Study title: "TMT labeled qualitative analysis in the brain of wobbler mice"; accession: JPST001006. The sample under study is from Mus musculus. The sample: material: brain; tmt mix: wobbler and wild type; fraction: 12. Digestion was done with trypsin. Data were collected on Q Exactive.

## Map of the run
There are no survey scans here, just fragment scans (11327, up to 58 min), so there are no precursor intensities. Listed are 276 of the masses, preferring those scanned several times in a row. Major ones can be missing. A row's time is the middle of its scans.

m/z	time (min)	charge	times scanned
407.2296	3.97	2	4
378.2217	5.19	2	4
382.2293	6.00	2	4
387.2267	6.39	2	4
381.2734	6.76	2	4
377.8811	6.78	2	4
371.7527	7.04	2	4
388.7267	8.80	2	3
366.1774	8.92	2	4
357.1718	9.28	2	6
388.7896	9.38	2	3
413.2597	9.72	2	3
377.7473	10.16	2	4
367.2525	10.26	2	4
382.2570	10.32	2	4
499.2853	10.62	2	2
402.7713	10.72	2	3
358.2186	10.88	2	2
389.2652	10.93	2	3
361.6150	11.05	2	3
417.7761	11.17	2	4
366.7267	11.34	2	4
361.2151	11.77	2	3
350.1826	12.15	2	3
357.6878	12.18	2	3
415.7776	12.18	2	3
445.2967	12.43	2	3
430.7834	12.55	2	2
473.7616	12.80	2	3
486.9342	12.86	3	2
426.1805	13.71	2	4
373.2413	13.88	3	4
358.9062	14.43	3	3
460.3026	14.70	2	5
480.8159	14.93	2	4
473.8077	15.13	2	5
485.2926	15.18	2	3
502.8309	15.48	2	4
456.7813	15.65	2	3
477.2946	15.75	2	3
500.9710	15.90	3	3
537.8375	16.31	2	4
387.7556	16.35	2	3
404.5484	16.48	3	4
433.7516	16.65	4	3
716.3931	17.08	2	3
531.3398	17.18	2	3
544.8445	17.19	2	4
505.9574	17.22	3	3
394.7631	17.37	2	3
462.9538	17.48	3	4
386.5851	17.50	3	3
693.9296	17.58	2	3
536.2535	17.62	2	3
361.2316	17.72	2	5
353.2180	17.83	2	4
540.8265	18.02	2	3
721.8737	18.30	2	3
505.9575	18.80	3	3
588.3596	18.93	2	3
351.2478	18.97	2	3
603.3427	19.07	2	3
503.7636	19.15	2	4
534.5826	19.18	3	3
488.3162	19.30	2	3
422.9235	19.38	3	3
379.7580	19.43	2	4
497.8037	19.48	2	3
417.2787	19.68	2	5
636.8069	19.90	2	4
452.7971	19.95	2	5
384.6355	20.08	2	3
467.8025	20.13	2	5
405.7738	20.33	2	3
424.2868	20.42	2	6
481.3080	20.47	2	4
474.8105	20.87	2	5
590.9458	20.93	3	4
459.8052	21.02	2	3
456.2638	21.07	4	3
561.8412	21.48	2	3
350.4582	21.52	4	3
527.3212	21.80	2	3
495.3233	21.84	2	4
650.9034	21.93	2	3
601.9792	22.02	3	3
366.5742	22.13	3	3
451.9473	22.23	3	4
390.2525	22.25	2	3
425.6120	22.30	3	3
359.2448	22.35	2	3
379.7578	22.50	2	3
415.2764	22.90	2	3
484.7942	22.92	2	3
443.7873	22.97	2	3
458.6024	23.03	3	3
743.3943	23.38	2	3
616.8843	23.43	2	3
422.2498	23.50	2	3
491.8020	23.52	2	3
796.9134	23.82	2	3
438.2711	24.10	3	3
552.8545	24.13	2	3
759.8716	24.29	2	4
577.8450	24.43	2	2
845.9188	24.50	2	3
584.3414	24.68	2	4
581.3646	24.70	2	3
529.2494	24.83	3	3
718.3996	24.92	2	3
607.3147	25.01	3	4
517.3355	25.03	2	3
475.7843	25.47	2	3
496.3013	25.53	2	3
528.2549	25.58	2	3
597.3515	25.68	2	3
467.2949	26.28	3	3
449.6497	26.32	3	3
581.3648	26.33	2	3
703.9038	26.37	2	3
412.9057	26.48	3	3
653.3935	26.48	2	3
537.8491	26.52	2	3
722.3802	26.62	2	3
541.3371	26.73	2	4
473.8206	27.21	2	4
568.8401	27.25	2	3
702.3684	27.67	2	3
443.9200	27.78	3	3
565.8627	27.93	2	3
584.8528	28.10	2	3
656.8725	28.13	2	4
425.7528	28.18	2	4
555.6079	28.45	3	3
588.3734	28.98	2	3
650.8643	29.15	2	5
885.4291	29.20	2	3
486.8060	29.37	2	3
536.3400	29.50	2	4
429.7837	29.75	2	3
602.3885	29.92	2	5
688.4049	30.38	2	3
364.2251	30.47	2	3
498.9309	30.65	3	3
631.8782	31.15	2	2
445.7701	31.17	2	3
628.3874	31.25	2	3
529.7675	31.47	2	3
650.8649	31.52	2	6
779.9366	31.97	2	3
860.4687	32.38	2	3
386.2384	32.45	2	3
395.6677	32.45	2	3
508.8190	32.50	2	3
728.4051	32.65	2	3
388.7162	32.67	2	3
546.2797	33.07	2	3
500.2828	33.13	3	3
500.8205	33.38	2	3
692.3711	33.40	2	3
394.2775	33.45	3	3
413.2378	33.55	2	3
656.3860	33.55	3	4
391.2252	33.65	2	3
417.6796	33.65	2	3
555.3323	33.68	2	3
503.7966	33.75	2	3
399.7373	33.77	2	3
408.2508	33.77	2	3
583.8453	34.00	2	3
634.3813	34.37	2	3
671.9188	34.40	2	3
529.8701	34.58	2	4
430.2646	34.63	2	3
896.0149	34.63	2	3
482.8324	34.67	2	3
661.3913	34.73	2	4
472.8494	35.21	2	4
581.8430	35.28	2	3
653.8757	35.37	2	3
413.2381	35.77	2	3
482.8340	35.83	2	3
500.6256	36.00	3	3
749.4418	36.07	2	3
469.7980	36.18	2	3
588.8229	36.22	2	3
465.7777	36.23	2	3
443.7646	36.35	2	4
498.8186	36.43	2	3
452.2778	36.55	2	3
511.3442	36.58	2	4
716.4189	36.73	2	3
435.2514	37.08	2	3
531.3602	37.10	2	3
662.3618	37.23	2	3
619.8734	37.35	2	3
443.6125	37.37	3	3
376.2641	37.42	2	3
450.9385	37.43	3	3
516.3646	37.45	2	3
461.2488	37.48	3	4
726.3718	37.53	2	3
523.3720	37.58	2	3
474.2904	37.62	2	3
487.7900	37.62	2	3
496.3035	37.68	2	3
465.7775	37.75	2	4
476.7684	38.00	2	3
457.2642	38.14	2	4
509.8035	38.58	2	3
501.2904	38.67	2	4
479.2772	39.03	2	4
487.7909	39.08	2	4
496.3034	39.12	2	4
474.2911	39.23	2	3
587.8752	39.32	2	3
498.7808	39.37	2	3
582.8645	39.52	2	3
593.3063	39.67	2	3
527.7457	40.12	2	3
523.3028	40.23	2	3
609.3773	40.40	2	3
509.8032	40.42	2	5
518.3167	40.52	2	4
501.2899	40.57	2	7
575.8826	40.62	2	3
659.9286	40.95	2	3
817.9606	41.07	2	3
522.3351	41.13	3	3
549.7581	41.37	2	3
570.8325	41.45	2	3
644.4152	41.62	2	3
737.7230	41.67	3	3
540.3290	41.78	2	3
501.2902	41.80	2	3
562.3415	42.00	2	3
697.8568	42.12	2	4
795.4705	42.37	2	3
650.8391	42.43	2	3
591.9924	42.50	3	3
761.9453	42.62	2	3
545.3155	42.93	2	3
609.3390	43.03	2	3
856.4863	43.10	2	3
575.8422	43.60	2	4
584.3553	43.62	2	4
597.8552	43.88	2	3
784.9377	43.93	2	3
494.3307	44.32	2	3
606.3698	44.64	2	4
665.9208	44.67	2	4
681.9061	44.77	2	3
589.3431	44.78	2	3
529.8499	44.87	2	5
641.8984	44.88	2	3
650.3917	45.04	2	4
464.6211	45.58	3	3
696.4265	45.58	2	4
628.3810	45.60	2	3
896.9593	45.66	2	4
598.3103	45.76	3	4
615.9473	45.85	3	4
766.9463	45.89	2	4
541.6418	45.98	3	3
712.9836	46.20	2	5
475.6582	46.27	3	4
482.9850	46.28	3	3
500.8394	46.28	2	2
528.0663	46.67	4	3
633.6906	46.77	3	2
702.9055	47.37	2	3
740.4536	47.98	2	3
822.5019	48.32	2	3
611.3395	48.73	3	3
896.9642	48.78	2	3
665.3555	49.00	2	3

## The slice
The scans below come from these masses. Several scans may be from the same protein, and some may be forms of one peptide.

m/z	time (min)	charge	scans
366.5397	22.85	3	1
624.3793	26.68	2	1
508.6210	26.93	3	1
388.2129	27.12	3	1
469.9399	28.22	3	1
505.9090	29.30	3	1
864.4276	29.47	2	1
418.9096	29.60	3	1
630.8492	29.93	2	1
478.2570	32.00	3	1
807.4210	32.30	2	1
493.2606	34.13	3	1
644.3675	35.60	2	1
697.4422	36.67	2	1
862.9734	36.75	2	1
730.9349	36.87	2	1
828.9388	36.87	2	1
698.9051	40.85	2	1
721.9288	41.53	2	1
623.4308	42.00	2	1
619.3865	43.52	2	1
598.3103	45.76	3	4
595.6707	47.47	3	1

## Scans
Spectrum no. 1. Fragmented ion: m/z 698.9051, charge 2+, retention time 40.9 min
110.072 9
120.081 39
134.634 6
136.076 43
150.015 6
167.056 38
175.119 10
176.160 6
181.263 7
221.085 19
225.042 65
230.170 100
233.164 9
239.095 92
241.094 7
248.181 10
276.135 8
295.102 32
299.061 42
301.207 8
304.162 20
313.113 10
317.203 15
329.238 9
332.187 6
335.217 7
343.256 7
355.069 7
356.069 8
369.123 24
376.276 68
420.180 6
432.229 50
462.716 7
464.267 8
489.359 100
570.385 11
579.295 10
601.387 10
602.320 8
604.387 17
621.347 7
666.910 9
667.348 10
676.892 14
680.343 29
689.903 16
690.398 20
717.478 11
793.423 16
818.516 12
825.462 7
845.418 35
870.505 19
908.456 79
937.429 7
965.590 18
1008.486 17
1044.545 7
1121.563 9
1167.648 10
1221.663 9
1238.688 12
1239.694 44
Match: (tmt)-SDFTIDLK(tmt) 99%
Peak labels: [(120.08, "immonium F"), (230.17, "cleaved tag"), (317.20, "b1"), (376.28, "y1"), (432.23, "b2"), (489.36, "y2"), (579.30, "b3"), (604.39, "y3"), (680.34, "b4"), (689.90, "p-18^2+"), (690.40, "p-17^2+"), (717.48, "y4"), (793.42, "b5"), (818.52, "y5"), (908.46, "b6"), (965.59, "y6")]

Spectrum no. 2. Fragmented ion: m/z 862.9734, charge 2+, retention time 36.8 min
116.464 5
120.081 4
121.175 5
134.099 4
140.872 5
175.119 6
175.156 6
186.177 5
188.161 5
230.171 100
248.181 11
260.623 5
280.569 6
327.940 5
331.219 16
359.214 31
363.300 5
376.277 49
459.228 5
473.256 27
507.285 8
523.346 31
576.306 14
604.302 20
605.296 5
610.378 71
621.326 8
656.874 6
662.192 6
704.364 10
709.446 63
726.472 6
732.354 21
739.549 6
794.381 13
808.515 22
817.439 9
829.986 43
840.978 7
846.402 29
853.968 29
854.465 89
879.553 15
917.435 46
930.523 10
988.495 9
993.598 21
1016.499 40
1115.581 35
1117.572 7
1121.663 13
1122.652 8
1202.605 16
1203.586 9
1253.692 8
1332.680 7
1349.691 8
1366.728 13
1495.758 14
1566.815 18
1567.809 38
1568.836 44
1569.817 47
Match: (tmt)-ENMQNAVVSFK(tmt) 99%
Peak labels: [(120.08, "immonium F"), (230.17, "cleaved tag"), (331.22, "a1"), (359.21, "b1"), (376.28, "y1"), (473.26, "b2"), (523.35, "y2"), (576.31, "a3"), (604.30, "b3"), (610.38, "y3"), (704.36, "a4"), (709.45, "y4"), (732.35, "b4"), (808.52, "y5"), (846.40, "b5"), (853.97, "p-18^2+"), (854.47, "p-17^2+"), (879.55, "y6"), (917.44, "b6"), (993.60, "y7"), (1016.50, "b7"), (1115.58, "b8"), (1121.66, "y8"), (1202.61, "b9"), (1349.69, "b10"), (1366.73, "y10")]

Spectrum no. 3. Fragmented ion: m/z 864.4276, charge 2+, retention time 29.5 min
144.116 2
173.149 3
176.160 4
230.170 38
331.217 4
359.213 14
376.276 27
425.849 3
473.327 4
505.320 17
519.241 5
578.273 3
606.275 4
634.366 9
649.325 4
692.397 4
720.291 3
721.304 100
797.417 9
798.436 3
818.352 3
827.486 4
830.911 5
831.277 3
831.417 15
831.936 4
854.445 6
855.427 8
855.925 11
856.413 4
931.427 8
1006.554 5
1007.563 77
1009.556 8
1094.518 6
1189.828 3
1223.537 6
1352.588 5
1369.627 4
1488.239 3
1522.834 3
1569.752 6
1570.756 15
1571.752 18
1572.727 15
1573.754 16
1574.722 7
Match: (tmt)-EC(cam)SDPLYEEK(tmt) 99%
Peak labels: [(230.17, "cleaved tag"), (331.22, "a1"), (359.21, "b1"), (376.28, "y1"), (505.32, "y2"), (519.24, "b2"), (578.27, "a3"), (606.28, "b3"), (634.37, "y3"), (721.30, "b4"), (797.42, "y4"), (818.35, "b5"), (855.43, "p-18^2+"), (855.93, "p-17^2+"), (931.43, "b6"), (1007.56, "y6"), (1094.52, "b7"), (1223.54, "b8"), (1352.59, "b9"), (1369.63, "y9")]

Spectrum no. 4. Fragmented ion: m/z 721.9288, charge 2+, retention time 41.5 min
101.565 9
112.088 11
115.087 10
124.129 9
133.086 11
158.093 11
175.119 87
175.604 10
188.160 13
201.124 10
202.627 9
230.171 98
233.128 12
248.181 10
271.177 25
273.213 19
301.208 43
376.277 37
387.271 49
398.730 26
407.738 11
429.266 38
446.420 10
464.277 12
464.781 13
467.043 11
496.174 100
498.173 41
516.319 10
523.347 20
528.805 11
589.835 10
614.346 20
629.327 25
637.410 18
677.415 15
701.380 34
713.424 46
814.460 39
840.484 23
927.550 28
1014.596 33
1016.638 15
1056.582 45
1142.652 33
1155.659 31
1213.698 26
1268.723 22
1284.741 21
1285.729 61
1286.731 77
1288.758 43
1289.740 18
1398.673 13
Match: (tmt)-AQGQSILEVLR 99%
Peak labels: [(112.09, "immonium R-17"), (158.09, "y1-17"), (175.12, "y1"), (201.12, "int(SI)"), (230.17, "cleaved tag"), (271.18, "y2-17"), (273.21, "a1"), (301.21, "b1"), (387.27, "y3"), (429.27, "b2"), (516.32, "y4"), (614.35, "b4"), (701.38, "b5"), (713.42, "p-17^2+"), (814.46, "b6"), (927.55, "b7"), (1014.60, "y9"), (1056.58, "b8"), (1142.65, "y10"), (1155.66, "b9")]

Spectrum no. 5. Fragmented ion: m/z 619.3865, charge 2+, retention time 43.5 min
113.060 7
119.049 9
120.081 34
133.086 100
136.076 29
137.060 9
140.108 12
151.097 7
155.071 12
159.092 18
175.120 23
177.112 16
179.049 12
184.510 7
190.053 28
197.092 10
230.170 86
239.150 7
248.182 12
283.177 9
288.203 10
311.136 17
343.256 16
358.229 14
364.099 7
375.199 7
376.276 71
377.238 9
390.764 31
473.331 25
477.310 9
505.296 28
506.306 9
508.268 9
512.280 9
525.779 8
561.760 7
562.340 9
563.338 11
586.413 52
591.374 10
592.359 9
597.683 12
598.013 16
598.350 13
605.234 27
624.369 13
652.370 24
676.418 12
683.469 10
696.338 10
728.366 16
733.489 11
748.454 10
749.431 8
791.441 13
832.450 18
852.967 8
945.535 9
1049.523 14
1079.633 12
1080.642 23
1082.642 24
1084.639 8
Match: (tmt)-GAFFPLK(tmt) 95%
Peak labels: [(120.08, "immonium F"), (230.17, "cleaved tag"), (358.23, "b2"), (376.28, "y1"), (477.31, "a3"), (505.30, "b3"), (586.41, "y3"), (624.37, "a4"), (652.37, "b4"), (733.49, "y4"), (749.43, "b5")]

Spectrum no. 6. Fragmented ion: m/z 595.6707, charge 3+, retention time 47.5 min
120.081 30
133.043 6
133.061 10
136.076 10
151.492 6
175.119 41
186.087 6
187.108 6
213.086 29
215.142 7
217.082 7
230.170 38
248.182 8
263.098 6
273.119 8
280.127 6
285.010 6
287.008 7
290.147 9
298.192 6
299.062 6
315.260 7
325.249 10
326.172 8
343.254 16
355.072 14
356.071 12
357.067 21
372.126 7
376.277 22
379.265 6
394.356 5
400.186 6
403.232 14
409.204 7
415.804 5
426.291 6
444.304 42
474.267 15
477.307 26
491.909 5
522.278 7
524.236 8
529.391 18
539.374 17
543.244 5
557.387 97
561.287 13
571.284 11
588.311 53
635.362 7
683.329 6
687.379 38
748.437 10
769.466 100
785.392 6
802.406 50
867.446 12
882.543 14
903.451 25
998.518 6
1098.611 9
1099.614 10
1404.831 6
Match: (tmt)-ITIPDLTDVNAIDR 99%
Peak labels: [(175.12, "y1"), (186.09, "int(NA)"), (213.09, "int(PD)"), (217.08, "int(TD)"), (230.17, "cleaved tag"), (273.12, "y2-17"), (290.15, "y2"), (315.26, "a1"), (326.17, "int(IPD)"), (343.25, "b1"), (400.19, "int(DVNA)"), (403.23, "y3"), (426.29, "b2-18"), (444.30, "b2"), (474.27, "y4"), (529.39, "a3"), (539.37, "b3-18"), (557.39, "b3"), (571.28, "y5-17"), (588.31, "y5"), (687.38, "y6"), (769.47, "b5"), (802.41, "y7"), (882.54, "b6"), (903.45, "y8"), (998.52, "y9-18")]

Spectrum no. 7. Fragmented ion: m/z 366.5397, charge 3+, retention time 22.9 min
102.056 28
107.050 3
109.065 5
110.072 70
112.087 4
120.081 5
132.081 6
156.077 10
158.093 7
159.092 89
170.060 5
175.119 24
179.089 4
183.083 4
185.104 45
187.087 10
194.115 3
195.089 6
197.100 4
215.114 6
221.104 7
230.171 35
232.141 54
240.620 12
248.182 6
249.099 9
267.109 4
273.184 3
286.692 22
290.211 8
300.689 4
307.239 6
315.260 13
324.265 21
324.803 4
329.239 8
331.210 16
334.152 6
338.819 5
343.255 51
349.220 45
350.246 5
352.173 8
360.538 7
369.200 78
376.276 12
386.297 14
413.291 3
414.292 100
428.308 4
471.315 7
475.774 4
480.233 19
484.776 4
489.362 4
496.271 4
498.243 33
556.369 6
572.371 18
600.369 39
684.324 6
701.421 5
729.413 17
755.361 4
Match: (tmt)-LAWEHGR 99%
Peak labels: [(102.06, "immonium E"), (110.07, "immonium H"), (112.09, "immonium R-17"), (158.09, "y1-17"), (159.09, "immonium W"), (175.12, "y1"), (185.10, "y3^2+"), (195.09, "int(HG)"), (215.11, "y2-17"), (230.17, "cleaved tag"), (232.14, "y2"), (240.62, "y4-18^2+"), (249.10, "int(EH-18)"), (267.11, "int(EH)"), (315.26, "a1"), (334.15, "y5-17^2+"), (343.26, "b1"), (352.17, "y3-17"), (360.54, "p-18^3+"), (369.20, "y3"), (386.30, "a2"), (414.29, "b2"), (480.23, "y4-18"), (498.24, "y4"), (572.37, "a3"), (600.37, "b3"), (684.32, "y5"), (701.42, "a4"), (729.41, "b4"), (755.36, "y6")]

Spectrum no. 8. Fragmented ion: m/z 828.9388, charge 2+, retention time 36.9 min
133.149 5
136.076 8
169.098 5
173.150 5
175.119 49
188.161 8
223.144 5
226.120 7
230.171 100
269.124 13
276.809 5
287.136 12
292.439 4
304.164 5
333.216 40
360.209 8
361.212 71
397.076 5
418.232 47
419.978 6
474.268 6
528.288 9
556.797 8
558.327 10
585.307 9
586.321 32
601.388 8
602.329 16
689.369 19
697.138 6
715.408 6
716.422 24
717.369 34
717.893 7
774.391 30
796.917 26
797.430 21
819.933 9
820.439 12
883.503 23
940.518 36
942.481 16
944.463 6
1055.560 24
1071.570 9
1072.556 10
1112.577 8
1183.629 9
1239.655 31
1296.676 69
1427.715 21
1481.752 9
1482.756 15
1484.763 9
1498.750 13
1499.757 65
Match: (tmt)-MGPAMGPALGAGIER 99%
Peak labels: [(169.10, "int(PA)"), (175.12, "y1"), (226.12, "int(GPA)"), (230.17, "cleaved tag"), (287.14, "y2-17"), (304.16, "y2"), (333.22, "a1"), (361.21, "b1"), (418.23, "b2"), (474.27, "y4"), (528.29, "y5-17"), (558.33, "a4"), (585.31, "y6-17"), (586.32, "b4"), (602.33, "y6"), (689.37, "a5"), (715.41, "y7"), (717.37, "b5"), (774.39, "b6"), (819.93, "p-18^2+"), (820.44, "p-17^2+"), (883.50, "y9"), (940.52, "y10"), (942.48, "b8"), (1055.56, "b9"), (1071.57, "y11"), (1112.58, "b10"), (1183.63, "b11"), (1239.66, "y13"), (1296.68, "y14"), (1482.76, "b14")]

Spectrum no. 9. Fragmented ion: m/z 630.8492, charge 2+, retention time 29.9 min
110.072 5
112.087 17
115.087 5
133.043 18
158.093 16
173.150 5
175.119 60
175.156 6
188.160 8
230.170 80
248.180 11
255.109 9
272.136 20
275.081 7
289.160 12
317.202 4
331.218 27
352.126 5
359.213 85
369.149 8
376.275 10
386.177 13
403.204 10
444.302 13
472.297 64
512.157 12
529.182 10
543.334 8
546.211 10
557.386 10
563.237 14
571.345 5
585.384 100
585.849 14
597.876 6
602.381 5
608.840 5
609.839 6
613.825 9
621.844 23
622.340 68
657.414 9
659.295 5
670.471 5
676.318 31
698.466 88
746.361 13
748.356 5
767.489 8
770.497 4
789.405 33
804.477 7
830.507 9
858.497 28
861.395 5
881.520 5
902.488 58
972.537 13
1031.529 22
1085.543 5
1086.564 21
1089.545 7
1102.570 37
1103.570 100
Match: (tmt)-ELLLC(cam)NNR 99%
Peak labels: [(112.09, "immonium R-17"), (133.04, "immonium C(cam)"), (158.09, "y1-17"), (175.12, "y1"), (230.17, "cleaved tag"), (272.14, "y2-17"), (275.08, "int(C(cam)N)"), (289.16, "y2"), (331.22, "a1"), (359.21, "b1"), (386.18, "y3-17"), (403.20, "y3"), (444.30, "a2"), (472.30, "b2"), (546.21, "y4-17"), (557.39, "a3"), (563.24, "y4"), (585.38, "b3"), (621.84, "p-18^2+"), (622.34, "p-17^2+"), (659.30, "y5-17"), (670.47, "a4"), (676.32, "y5"), (698.47, "b4"), (789.41, "y6"), (858.50, "b5"), (902.49, "y7"), (972.54, "b6")]

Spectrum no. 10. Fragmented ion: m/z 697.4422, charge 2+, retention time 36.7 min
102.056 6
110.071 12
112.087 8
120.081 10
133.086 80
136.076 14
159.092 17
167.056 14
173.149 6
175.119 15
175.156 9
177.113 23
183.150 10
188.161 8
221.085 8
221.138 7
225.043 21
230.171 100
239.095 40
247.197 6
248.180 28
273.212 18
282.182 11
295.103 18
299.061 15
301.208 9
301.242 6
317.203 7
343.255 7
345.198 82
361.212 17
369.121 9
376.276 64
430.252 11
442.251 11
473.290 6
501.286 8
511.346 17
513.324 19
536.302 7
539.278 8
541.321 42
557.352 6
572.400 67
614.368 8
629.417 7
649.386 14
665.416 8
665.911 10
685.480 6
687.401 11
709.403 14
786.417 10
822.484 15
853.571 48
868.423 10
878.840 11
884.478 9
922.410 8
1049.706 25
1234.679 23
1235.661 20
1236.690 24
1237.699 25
Match: (tmt)-DPVPALPVK(tmt) 99%
Peak labels: [(230.17, "cleaved tag"), (282.18, "int(PAL)"), (317.20, "a1"), (345.20, "b1"), (376.28, "y1"), (442.25, "b2"), (513.32, "a3"), (541.32, "b3"), (572.40, "y3"), (685.48, "y4"), (709.40, "b5"), (822.48, "b6"), (853.57, "y6"), (1049.71, "y8")]

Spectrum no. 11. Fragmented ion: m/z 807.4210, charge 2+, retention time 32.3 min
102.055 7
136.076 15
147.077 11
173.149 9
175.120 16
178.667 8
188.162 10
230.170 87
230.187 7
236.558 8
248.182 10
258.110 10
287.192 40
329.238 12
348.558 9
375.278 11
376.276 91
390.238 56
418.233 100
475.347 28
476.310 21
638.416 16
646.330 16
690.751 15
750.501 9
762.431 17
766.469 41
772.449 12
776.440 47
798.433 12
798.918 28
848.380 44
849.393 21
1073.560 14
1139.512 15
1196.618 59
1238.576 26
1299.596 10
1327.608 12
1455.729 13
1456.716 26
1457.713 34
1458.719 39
Match: (tmt)-GMPMSDQYVK(tmt) 99%
Peak labels: [(136.08, "immonium Y"), (230.17, "cleaved tag"), (287.19, "b1"), (376.28, "y1"), (390.24, "a2"), (418.23, "b2"), (475.35, "y2"), (638.42, "y3"), (646.33, "b4"), (766.47, "y4"), (798.92, "p-17^2+"), (848.38, "b6"), (1139.51, "b8"), (1196.62, "y8"), (1238.58, "b9")]

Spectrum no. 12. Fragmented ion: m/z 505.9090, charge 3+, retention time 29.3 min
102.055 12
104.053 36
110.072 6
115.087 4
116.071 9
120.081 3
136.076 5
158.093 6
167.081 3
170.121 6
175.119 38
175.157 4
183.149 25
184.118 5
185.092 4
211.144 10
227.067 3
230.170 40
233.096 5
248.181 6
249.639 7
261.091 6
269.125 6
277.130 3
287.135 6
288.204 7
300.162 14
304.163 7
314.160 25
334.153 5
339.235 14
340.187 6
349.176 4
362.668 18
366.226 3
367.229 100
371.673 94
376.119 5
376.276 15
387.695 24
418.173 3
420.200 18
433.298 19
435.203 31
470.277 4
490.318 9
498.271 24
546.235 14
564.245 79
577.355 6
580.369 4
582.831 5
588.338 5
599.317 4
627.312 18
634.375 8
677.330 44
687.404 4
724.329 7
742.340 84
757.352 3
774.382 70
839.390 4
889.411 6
Match: (tmt)-HMEDPLEMER 99%
Peak labels: [(102.06, "immonium E"), (104.05, "immonium M"), (110.07, "immonium H"), (158.09, "y1-17"), (175.12, "y1"), (183.15, "int(PL-28)"), (184.12, "b1^2+"), (211.14, "int(PL)"), (230.17, "cleaved tag"), (233.10, "int(ME-28)"), (249.64, "b2^2+"), (261.09, "int(ME)"), (287.14, "y2-17"), (304.16, "y2"), (314.16, "b3^2+"), (339.24, "a1"), (340.19, "int(PLE)"), (362.67, "b4-18^2+"), (367.23, "b1"), (371.67, "b4^2+"), (376.12, "int(MED)"), (387.70, "y6^2+"), (418.17, "y3-17"), (420.20, "b5^2+"), (435.20, "y3"), (470.28, "a2"), (498.27, "b2"), (546.24, "y4-18"), (564.25, "y4"), (599.32, "a3"), (627.31, "b3"), (677.33, "y5"), (724.33, "b4-18"), (742.34, "b4"), (757.35, "y6-17"), (774.38, "y6"), (839.39, "b5"), (889.41, "y7")]

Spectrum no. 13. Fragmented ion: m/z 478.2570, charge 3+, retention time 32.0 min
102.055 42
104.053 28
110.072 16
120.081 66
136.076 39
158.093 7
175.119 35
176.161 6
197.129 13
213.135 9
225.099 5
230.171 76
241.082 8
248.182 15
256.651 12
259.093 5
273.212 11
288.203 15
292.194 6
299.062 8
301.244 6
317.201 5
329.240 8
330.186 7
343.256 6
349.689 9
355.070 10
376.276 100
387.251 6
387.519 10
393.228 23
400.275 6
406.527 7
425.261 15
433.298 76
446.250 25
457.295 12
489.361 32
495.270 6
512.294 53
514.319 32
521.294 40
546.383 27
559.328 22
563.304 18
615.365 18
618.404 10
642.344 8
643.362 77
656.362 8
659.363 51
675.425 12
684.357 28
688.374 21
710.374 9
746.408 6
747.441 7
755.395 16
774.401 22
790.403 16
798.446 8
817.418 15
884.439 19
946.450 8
Match: (tmt)-VAGGEMFSHLR 99%
Peak labels: [(102.06, "immonium E"), (104.05, "immonium M"), (110.07, "immonium H"), (120.08, "immonium F"), (158.09, "y1-17"), (175.12, "y1"), (213.14, "y3^2+"), (230.17, "cleaved tag"), (256.65, "y4^2+"), (288.20, "y2"), (301.24, "a1"), (329.24, "b1"), (330.19, "y5^2+"), (400.28, "b2"), (425.26, "y3"), (457.30, "b3"), (495.27, "y4-17"), (512.29, "y4"), (514.32, "b4"), (615.37, "a5"), (643.36, "b5"), (659.36, "y5"), (746.41, "a6"), (774.40, "b6"), (790.40, "y6")]

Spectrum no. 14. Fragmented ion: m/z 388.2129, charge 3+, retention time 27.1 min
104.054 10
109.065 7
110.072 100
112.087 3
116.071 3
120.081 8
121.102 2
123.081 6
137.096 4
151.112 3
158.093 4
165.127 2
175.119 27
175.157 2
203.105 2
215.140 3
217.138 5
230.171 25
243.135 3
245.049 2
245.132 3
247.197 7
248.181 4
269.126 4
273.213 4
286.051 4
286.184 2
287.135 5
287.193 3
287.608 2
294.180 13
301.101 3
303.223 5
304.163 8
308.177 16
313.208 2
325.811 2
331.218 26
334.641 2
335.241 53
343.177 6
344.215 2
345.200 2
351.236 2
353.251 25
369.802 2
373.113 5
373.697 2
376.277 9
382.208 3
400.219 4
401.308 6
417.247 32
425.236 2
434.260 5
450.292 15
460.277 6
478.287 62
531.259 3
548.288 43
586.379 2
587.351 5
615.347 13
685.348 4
Match: (tmt)-TFHMLER 99%
Peak labels: [(104.05, "immonium M"), (110.07, "immonium H"), (112.09, "immonium R-17"), (120.08, "immonium F"), (158.09, "y1-17"), (175.12, "y1"), (215.14, "int(LE-28)"), (217.14, "int(ML-28)"), (230.17, "cleaved tag"), (243.14, "int(LE)"), (245.13, "int(ML)"), (287.14, "y2-17"), (303.22, "a1"), (304.16, "y2"), (308.18, "b3^2+"), (331.22, "b1"), (343.18, "y5^2+"), (373.70, "b4^2+"), (382.21, "p-18^3+"), (400.22, "y3-17"), (417.25, "y3"), (450.29, "a2"), (460.28, "b2-18"), (478.29, "b2"), (531.26, "y4-17"), (548.29, "y4"), (587.35, "a3"), (615.35, "b3"), (685.35, "y5")]

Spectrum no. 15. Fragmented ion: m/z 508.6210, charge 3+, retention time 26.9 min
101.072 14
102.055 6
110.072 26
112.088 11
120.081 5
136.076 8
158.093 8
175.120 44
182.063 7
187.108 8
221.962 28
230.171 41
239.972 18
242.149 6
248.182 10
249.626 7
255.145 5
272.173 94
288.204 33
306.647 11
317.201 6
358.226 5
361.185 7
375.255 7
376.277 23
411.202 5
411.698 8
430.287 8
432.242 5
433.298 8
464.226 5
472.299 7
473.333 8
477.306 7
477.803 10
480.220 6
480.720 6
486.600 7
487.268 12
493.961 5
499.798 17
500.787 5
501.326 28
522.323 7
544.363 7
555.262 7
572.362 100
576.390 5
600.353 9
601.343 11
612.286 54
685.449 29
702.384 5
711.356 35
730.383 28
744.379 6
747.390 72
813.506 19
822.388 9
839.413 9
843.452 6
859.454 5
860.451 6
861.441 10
Match: (tmt)-SLAALQVGGHGER 99%
Peak labels: [(101.07, "immonium Q"), (102.06, "immonium E"), (110.07, "immonium H"), (112.09, "immonium R-17"), (158.09, "y1-17"), (175.12, "y1"), (230.17, "cleaved tag"), (242.15, "int(LQ)"), (249.63, "y4^2+"), (306.65, "y6^2+"), (317.20, "b1"), (361.19, "y3"), (411.20, "y8-18^2+"), (411.70, "y8-17^2+"), (430.29, "b2"), (473.33, "a3"), (501.33, "b3"), (555.26, "y5"), (572.36, "b4"), (612.29, "y6"), (685.45, "b5"), (711.36, "y7"), (813.51, "b6"), (822.39, "y8-17"), (839.41, "y8")]

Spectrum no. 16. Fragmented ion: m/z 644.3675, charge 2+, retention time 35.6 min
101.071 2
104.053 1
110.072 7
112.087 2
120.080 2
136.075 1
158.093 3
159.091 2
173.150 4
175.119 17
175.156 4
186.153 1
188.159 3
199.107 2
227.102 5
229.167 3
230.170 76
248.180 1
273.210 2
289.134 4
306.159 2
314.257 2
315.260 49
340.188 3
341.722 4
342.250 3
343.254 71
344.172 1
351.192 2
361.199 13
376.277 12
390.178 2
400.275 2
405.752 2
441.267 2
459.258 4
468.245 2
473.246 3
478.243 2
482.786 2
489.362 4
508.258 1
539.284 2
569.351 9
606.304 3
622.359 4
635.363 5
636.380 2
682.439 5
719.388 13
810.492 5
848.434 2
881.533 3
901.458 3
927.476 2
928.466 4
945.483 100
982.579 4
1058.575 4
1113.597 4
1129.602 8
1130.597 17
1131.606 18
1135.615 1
Match: (tmt)-IPEIQATMR 99%
Peak labels: [(101.07, "immonium Q"), (104.05, "immonium M"), (112.09, "immonium R-17"), (158.09, "y1-17"), (175.12, "y1"), (199.11, "int(PE-28)"), (227.10, "int(PE)"), (230.17, "cleaved tag"), (289.13, "y2-17"), (306.16, "y2"), (315.26, "a1"), (340.19, "int(PEI)"), (343.25, "b1"), (351.19, "y6-18^2+"), (390.18, "y3-17"), (468.25, "int(PEIQ)"), (473.25, "y8^2+"), (478.24, "y4"), (539.28, "int(PEIQA)"), (569.35, "b3"), (606.30, "y5"), (635.36, "p-18^2+"), (682.44, "b4"), (719.39, "y6"), (810.49, "b5"), (848.43, "y7"), (881.53, "b6"), (927.48, "y8-18"), (928.47, "y8-17"), (945.48, "y8"), (982.58, "b7")]

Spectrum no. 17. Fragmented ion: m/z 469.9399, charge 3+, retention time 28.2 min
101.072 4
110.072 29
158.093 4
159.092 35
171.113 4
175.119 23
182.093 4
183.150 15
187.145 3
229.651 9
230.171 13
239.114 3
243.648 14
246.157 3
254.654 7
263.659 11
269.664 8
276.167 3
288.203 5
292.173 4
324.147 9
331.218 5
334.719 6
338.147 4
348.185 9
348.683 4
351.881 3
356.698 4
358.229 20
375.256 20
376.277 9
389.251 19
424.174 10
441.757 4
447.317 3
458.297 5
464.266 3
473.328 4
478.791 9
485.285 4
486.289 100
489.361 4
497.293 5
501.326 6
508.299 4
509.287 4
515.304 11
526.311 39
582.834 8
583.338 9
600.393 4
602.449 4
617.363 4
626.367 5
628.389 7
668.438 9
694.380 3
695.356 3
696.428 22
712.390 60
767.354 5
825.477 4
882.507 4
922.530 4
Match: (tmt)-QQPIWHTLR 99%
Peak labels: [(101.07, "immonium Q"), (110.07, "immonium H"), (158.09, "y1-17"), (159.09, "immonium W"), (175.12, "y1"), (230.17, "cleaved tag"), (239.11, "int(HT)"), (254.65, "y4-18^2+"), (263.66, "y4^2+"), (288.20, "y2"), (324.15, "int(WH)"), (348.19, "y5-17^2+"), (356.70, "y5^2+"), (358.23, "b1"), (389.25, "y3"), (458.30, "a2"), (464.27, "p-17^3+"), (486.29, "b2"), (508.30, "y4-18"), (509.29, "y4-17"), (526.31, "y4"), (583.34, "b3"), (694.38, "y5-18"), (696.43, "b4"), (712.39, "y5"), (825.48, "y6"), (882.51, "b5"), (922.53, "y7")]

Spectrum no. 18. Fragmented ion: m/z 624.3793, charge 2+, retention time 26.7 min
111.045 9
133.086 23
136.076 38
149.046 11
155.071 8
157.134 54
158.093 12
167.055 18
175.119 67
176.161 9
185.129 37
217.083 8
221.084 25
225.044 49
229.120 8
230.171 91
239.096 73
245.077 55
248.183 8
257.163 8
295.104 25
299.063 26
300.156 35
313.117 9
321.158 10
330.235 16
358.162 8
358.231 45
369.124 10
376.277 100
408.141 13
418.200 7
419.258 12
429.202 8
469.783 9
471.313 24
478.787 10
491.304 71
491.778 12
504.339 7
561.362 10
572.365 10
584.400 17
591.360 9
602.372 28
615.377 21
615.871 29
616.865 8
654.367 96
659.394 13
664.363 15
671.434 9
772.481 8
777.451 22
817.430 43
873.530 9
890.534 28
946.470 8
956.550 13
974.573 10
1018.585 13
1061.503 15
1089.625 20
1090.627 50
Match: (tmt)-QILSTTTVR 99%
Peak labels: [(158.09, "y1-17"), (175.12, "y1"), (230.17, "cleaved tag"), (257.16, "y2-17"), (330.24, "a1"), (358.23, "b1"), (471.31, "b2"), (584.40, "b3"), (615.38, "p-18^2+"), (615.87, "p-17^2+"), (664.36, "y6"), (671.43, "b4"), (772.48, "b5"), (777.45, "y7"), (873.53, "b6"), (890.53, "y8"), (974.57, "b7")]

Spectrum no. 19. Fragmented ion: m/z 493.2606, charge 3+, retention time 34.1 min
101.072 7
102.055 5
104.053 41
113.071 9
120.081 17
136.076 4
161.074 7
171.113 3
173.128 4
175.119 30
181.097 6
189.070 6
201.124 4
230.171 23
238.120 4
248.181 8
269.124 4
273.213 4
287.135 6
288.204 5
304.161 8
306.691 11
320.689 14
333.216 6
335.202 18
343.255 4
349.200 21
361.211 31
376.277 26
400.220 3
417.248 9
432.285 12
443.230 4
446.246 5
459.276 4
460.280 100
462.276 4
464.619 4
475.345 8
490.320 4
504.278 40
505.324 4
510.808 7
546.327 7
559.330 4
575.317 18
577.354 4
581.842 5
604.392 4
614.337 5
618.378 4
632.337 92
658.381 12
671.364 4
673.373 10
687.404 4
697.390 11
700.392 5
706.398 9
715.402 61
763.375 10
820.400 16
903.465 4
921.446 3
Match: (tmt)-MVPTGMGASLER 99%
Peak labels: [(102.06, "immonium E"), (104.05, "immonium M"), (161.07, "int(GM-28)"), (173.13, "int(SL-28)"), (175.12, "y1"), (189.07, "int(GM)"), (201.12, "int(SL)"), (230.17, "cleaved tag"), (287.14, "y2-17"), (304.16, "y2"), (333.22, "a1"), (361.21, "b1"), (400.22, "y3-17"), (417.25, "y3"), (432.29, "a2"), (460.28, "b2"), (504.28, "y4"), (575.32, "y5"), (632.34, "y6"), (658.38, "b4"), (687.40, "a5"), (697.39, "b5-18"), (715.40, "b5"), (763.38, "y7"), (820.40, "y8"), (903.47, "b7"), (921.45, "y9")]

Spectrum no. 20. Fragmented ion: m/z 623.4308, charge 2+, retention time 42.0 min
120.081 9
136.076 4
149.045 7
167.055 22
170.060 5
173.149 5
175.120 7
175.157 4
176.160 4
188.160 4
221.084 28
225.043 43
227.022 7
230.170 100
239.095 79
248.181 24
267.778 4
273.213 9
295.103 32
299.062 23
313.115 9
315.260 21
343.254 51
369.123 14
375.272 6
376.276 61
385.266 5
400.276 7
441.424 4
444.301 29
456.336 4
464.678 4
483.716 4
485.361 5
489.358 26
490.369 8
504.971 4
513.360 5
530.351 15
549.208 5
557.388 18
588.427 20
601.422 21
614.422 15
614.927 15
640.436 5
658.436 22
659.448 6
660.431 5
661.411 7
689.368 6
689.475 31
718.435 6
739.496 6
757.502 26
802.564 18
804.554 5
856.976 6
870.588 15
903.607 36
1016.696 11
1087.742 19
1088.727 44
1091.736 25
Match: (tmt)-LTLTVIK(tmt) 99%
Peak labels: [(230.17, "cleaved tag"), (315.26, "a1"), (343.25, "b1"), (376.28, "y1"), (444.30, "b2"), (489.36, "y2"), (557.39, "b3"), (588.43, "y3"), (614.42, "p-18^2+"), (614.93, "p-18^2+ 13C"), (658.44, "b4"), (689.48, "y4"), (739.50, "b5-18"), (757.50, "b5"), (802.56, "y5"), (870.59, "b6"), (903.61, "y6")]

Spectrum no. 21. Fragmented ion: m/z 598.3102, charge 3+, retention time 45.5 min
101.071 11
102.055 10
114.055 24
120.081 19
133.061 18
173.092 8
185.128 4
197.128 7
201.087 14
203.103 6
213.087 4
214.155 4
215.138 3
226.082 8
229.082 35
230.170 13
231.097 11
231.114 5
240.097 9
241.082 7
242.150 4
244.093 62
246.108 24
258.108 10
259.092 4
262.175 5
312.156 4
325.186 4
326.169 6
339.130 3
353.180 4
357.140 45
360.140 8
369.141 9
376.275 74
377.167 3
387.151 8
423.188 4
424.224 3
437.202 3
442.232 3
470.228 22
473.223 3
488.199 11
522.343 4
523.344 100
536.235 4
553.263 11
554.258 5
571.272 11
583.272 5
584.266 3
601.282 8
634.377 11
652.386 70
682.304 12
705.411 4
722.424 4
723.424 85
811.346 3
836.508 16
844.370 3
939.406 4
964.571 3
Match: (ac)-ADQLTEEQIAEFK(tmt) 99%
Peak labels: [(101.07, "immonium Q"), (102.06, "immonium E"), (114.06, "b1"), (120.08, "immonium F"), (185.13, "int(IA)"), (197.13, "int(LT-18)"), (201.09, "a2"), (203.10, "int(TE-28)"), (213.09, "int(TE-18)"), (214.16, "int(QL-28)"), (215.14, "int(LT)"), (229.08, "b2"), (230.17, "cleaved tag"), (231.10, "int(TE)"), (240.10, "int(EQ-18)"), (241.08, "int(EE-18)"), (242.15, "int(QL)"), (244.09, "int(DQ)"), (258.11, "int(EQ)"), (259.09, "int(EE)"), (262.18, "y2^2+"), (339.13, "b3-18"), (357.14, "b3"), (360.14, "int(TEE)"), (369.14, "int(EEQ-18)"), (376.28, "y1"), (387.15, "int(EEQ)"), (442.23, "a4"), (470.23, "b4"), (473.22, "int(LTEE)"), (488.20, "int(TEEQ)"), (523.34, "y2"), (553.26, "b5-18"), (571.27, "b5"), (634.38, "y3-18"), (652.39, "y3"), (682.30, "b6-18"), (705.41, "y4-18"), (723.42, "y4"), (811.35, "b7-18"), (836.51, "y5"), (939.41, "b8-18"), (964.57, "y6")]

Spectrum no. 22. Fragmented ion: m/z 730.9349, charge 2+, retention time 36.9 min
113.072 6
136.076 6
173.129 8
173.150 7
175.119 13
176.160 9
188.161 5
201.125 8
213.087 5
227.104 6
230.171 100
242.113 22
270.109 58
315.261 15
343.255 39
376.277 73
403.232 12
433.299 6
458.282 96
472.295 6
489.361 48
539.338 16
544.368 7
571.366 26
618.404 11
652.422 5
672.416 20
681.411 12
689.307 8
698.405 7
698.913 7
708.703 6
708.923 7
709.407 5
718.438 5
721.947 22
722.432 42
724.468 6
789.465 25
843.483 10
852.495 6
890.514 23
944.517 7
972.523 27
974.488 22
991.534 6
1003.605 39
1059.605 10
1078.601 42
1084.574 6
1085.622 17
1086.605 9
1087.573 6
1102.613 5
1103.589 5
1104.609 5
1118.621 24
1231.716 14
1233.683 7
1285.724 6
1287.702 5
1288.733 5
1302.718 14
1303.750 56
Match: (tmt)-LDLTGNEIK(tmt) 99%
Peak labels: [(230.17, "cleaved tag"), (315.26, "a1"), (343.26, "b1"), (376.28, "y1"), (458.28, "b2"), (489.36, "y2"), (571.37, "b3"), (618.40, "y3"), (672.42, "b4"), (721.95, "p-18^2+"), (722.43, "p-17^2+"), (789.47, "y5"), (843.48, "b6"), (890.51, "y6"), (972.52, "b7"), (1003.61, "y7"), (1085.62, "b8"), (1118.62, "y8")]

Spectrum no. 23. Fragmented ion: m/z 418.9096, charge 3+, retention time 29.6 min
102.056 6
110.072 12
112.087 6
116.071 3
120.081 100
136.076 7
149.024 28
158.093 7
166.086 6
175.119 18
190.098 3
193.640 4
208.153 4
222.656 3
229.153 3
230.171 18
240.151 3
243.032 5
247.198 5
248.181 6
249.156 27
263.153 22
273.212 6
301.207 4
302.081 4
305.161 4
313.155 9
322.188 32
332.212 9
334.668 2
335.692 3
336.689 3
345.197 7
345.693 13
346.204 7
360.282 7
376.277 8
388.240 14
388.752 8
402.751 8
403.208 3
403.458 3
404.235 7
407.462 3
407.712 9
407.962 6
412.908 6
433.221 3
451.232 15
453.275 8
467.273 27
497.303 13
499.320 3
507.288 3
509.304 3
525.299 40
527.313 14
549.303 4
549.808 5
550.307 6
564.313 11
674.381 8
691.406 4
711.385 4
Match: (tmt)-RGTFIEFR 99%
Peak labels: [(102.06, "immonium E"), (112.09, "immonium R-17"), (120.08, "immonium F"), (158.09, "y1-17"), (175.12, "y1"), (193.64, "b1^2+"), (230.17, "cleaved tag"), (305.16, "y2-17"), (322.19, "y2"), (346.20, "b4^2+"), (402.75, "b5^2+"), (412.91, "p-18^3+"), (433.22, "y3-18"), (451.23, "y3"), (467.27, "b6^2+"), (527.31, "b3-17"), (564.31, "y4"), (674.38, "b4-17"), (691.41, "b4"), (711.39, "y5")]

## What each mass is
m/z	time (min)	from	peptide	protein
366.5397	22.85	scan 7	(tmt)-LAWEHGR	Dock3
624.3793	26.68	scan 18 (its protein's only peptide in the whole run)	(tmt)-QILSTTTVR	Slc17a6 (rests on one peptide)
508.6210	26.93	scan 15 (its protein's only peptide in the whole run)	(tmt)-SLAALQVGGHGER	Dgkz (or a close relative) (rests on one peptide)
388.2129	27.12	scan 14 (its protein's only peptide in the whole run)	(tmt)-TFHMLER	Fibp (rests on one peptide)
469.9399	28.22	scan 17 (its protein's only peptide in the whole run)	(tmt)-QQPIWHTLR	Kiaa0513 (rests on one peptide)
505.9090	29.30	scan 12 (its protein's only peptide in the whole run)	(tmt)-HMEDPLEMER	Cygb (rests on one peptide)
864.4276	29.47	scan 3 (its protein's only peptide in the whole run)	(tmt)-EC(cam)SDPLYEEK(tmt)	Thsd7a (rests on one peptide)
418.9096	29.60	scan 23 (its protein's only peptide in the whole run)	(tmt)-RGTFIEFR	Pmm1 (or a close relative) (rests on one peptide)
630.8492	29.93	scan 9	(tmt)-ELLLC(cam)NNR	Rabggta
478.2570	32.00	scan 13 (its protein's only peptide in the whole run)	(tmt)-VAGGEMFSHLR	Prkaca (rests on one peptide)
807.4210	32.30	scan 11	(tmt)-GMPMSDQYVK(tmt)	Ap3d1
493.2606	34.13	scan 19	(tmt)-MVPTGMGASLER	Hnrnpm
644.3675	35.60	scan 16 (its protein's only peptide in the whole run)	(tmt)-IPEIQATMR	Chmp3 (rests on one peptide)
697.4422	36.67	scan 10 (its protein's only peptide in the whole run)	(tmt)-DPVPALPVK(tmt)	Ndufaf4 (rests on one peptide)
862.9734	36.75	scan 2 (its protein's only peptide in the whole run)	(tmt)-ENMQNAVVSFK(tmt)	Plcl2 (rests on one peptide)
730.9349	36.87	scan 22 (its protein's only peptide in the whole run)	(tmt)-LDLTGNEIK(tmt)	Lrrtm2 (rests on one peptide)
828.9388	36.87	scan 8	(tmt)-MGPAMGPALGAGIER	Hnrnpm
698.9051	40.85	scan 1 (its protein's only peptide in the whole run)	(tmt)-SDFTIDLK(tmt)	B3glct (rests on one peptide)
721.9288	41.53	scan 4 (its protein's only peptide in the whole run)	(tmt)-AQGQSILEVLR	Zzef1 (rests on one peptide)
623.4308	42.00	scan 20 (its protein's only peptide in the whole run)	(tmt)-LTLTVIK(tmt)	Syt6 (rests on one peptide)
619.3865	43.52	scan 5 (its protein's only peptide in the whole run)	(tmt)-GAFFPLK(tmt)	Pltp (rests on one peptide)
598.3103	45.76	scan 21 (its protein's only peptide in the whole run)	(ac)-ADQLTEEQIAEFK(tmt)	Calm1 (or a close relative) (rests on one peptide)
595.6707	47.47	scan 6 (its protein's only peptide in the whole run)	(tmt)-ITIPDLTDVNAIDR	Gabrb2 (rests on one peptide)

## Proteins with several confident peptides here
- Scans 8 and 19: 2 peptides of Heterogeneous nuclear ribonucleoprotein M (Hnrnpm, Q9D0E1). These scans cover residues 531-542 and 591-605 of its 729 residues.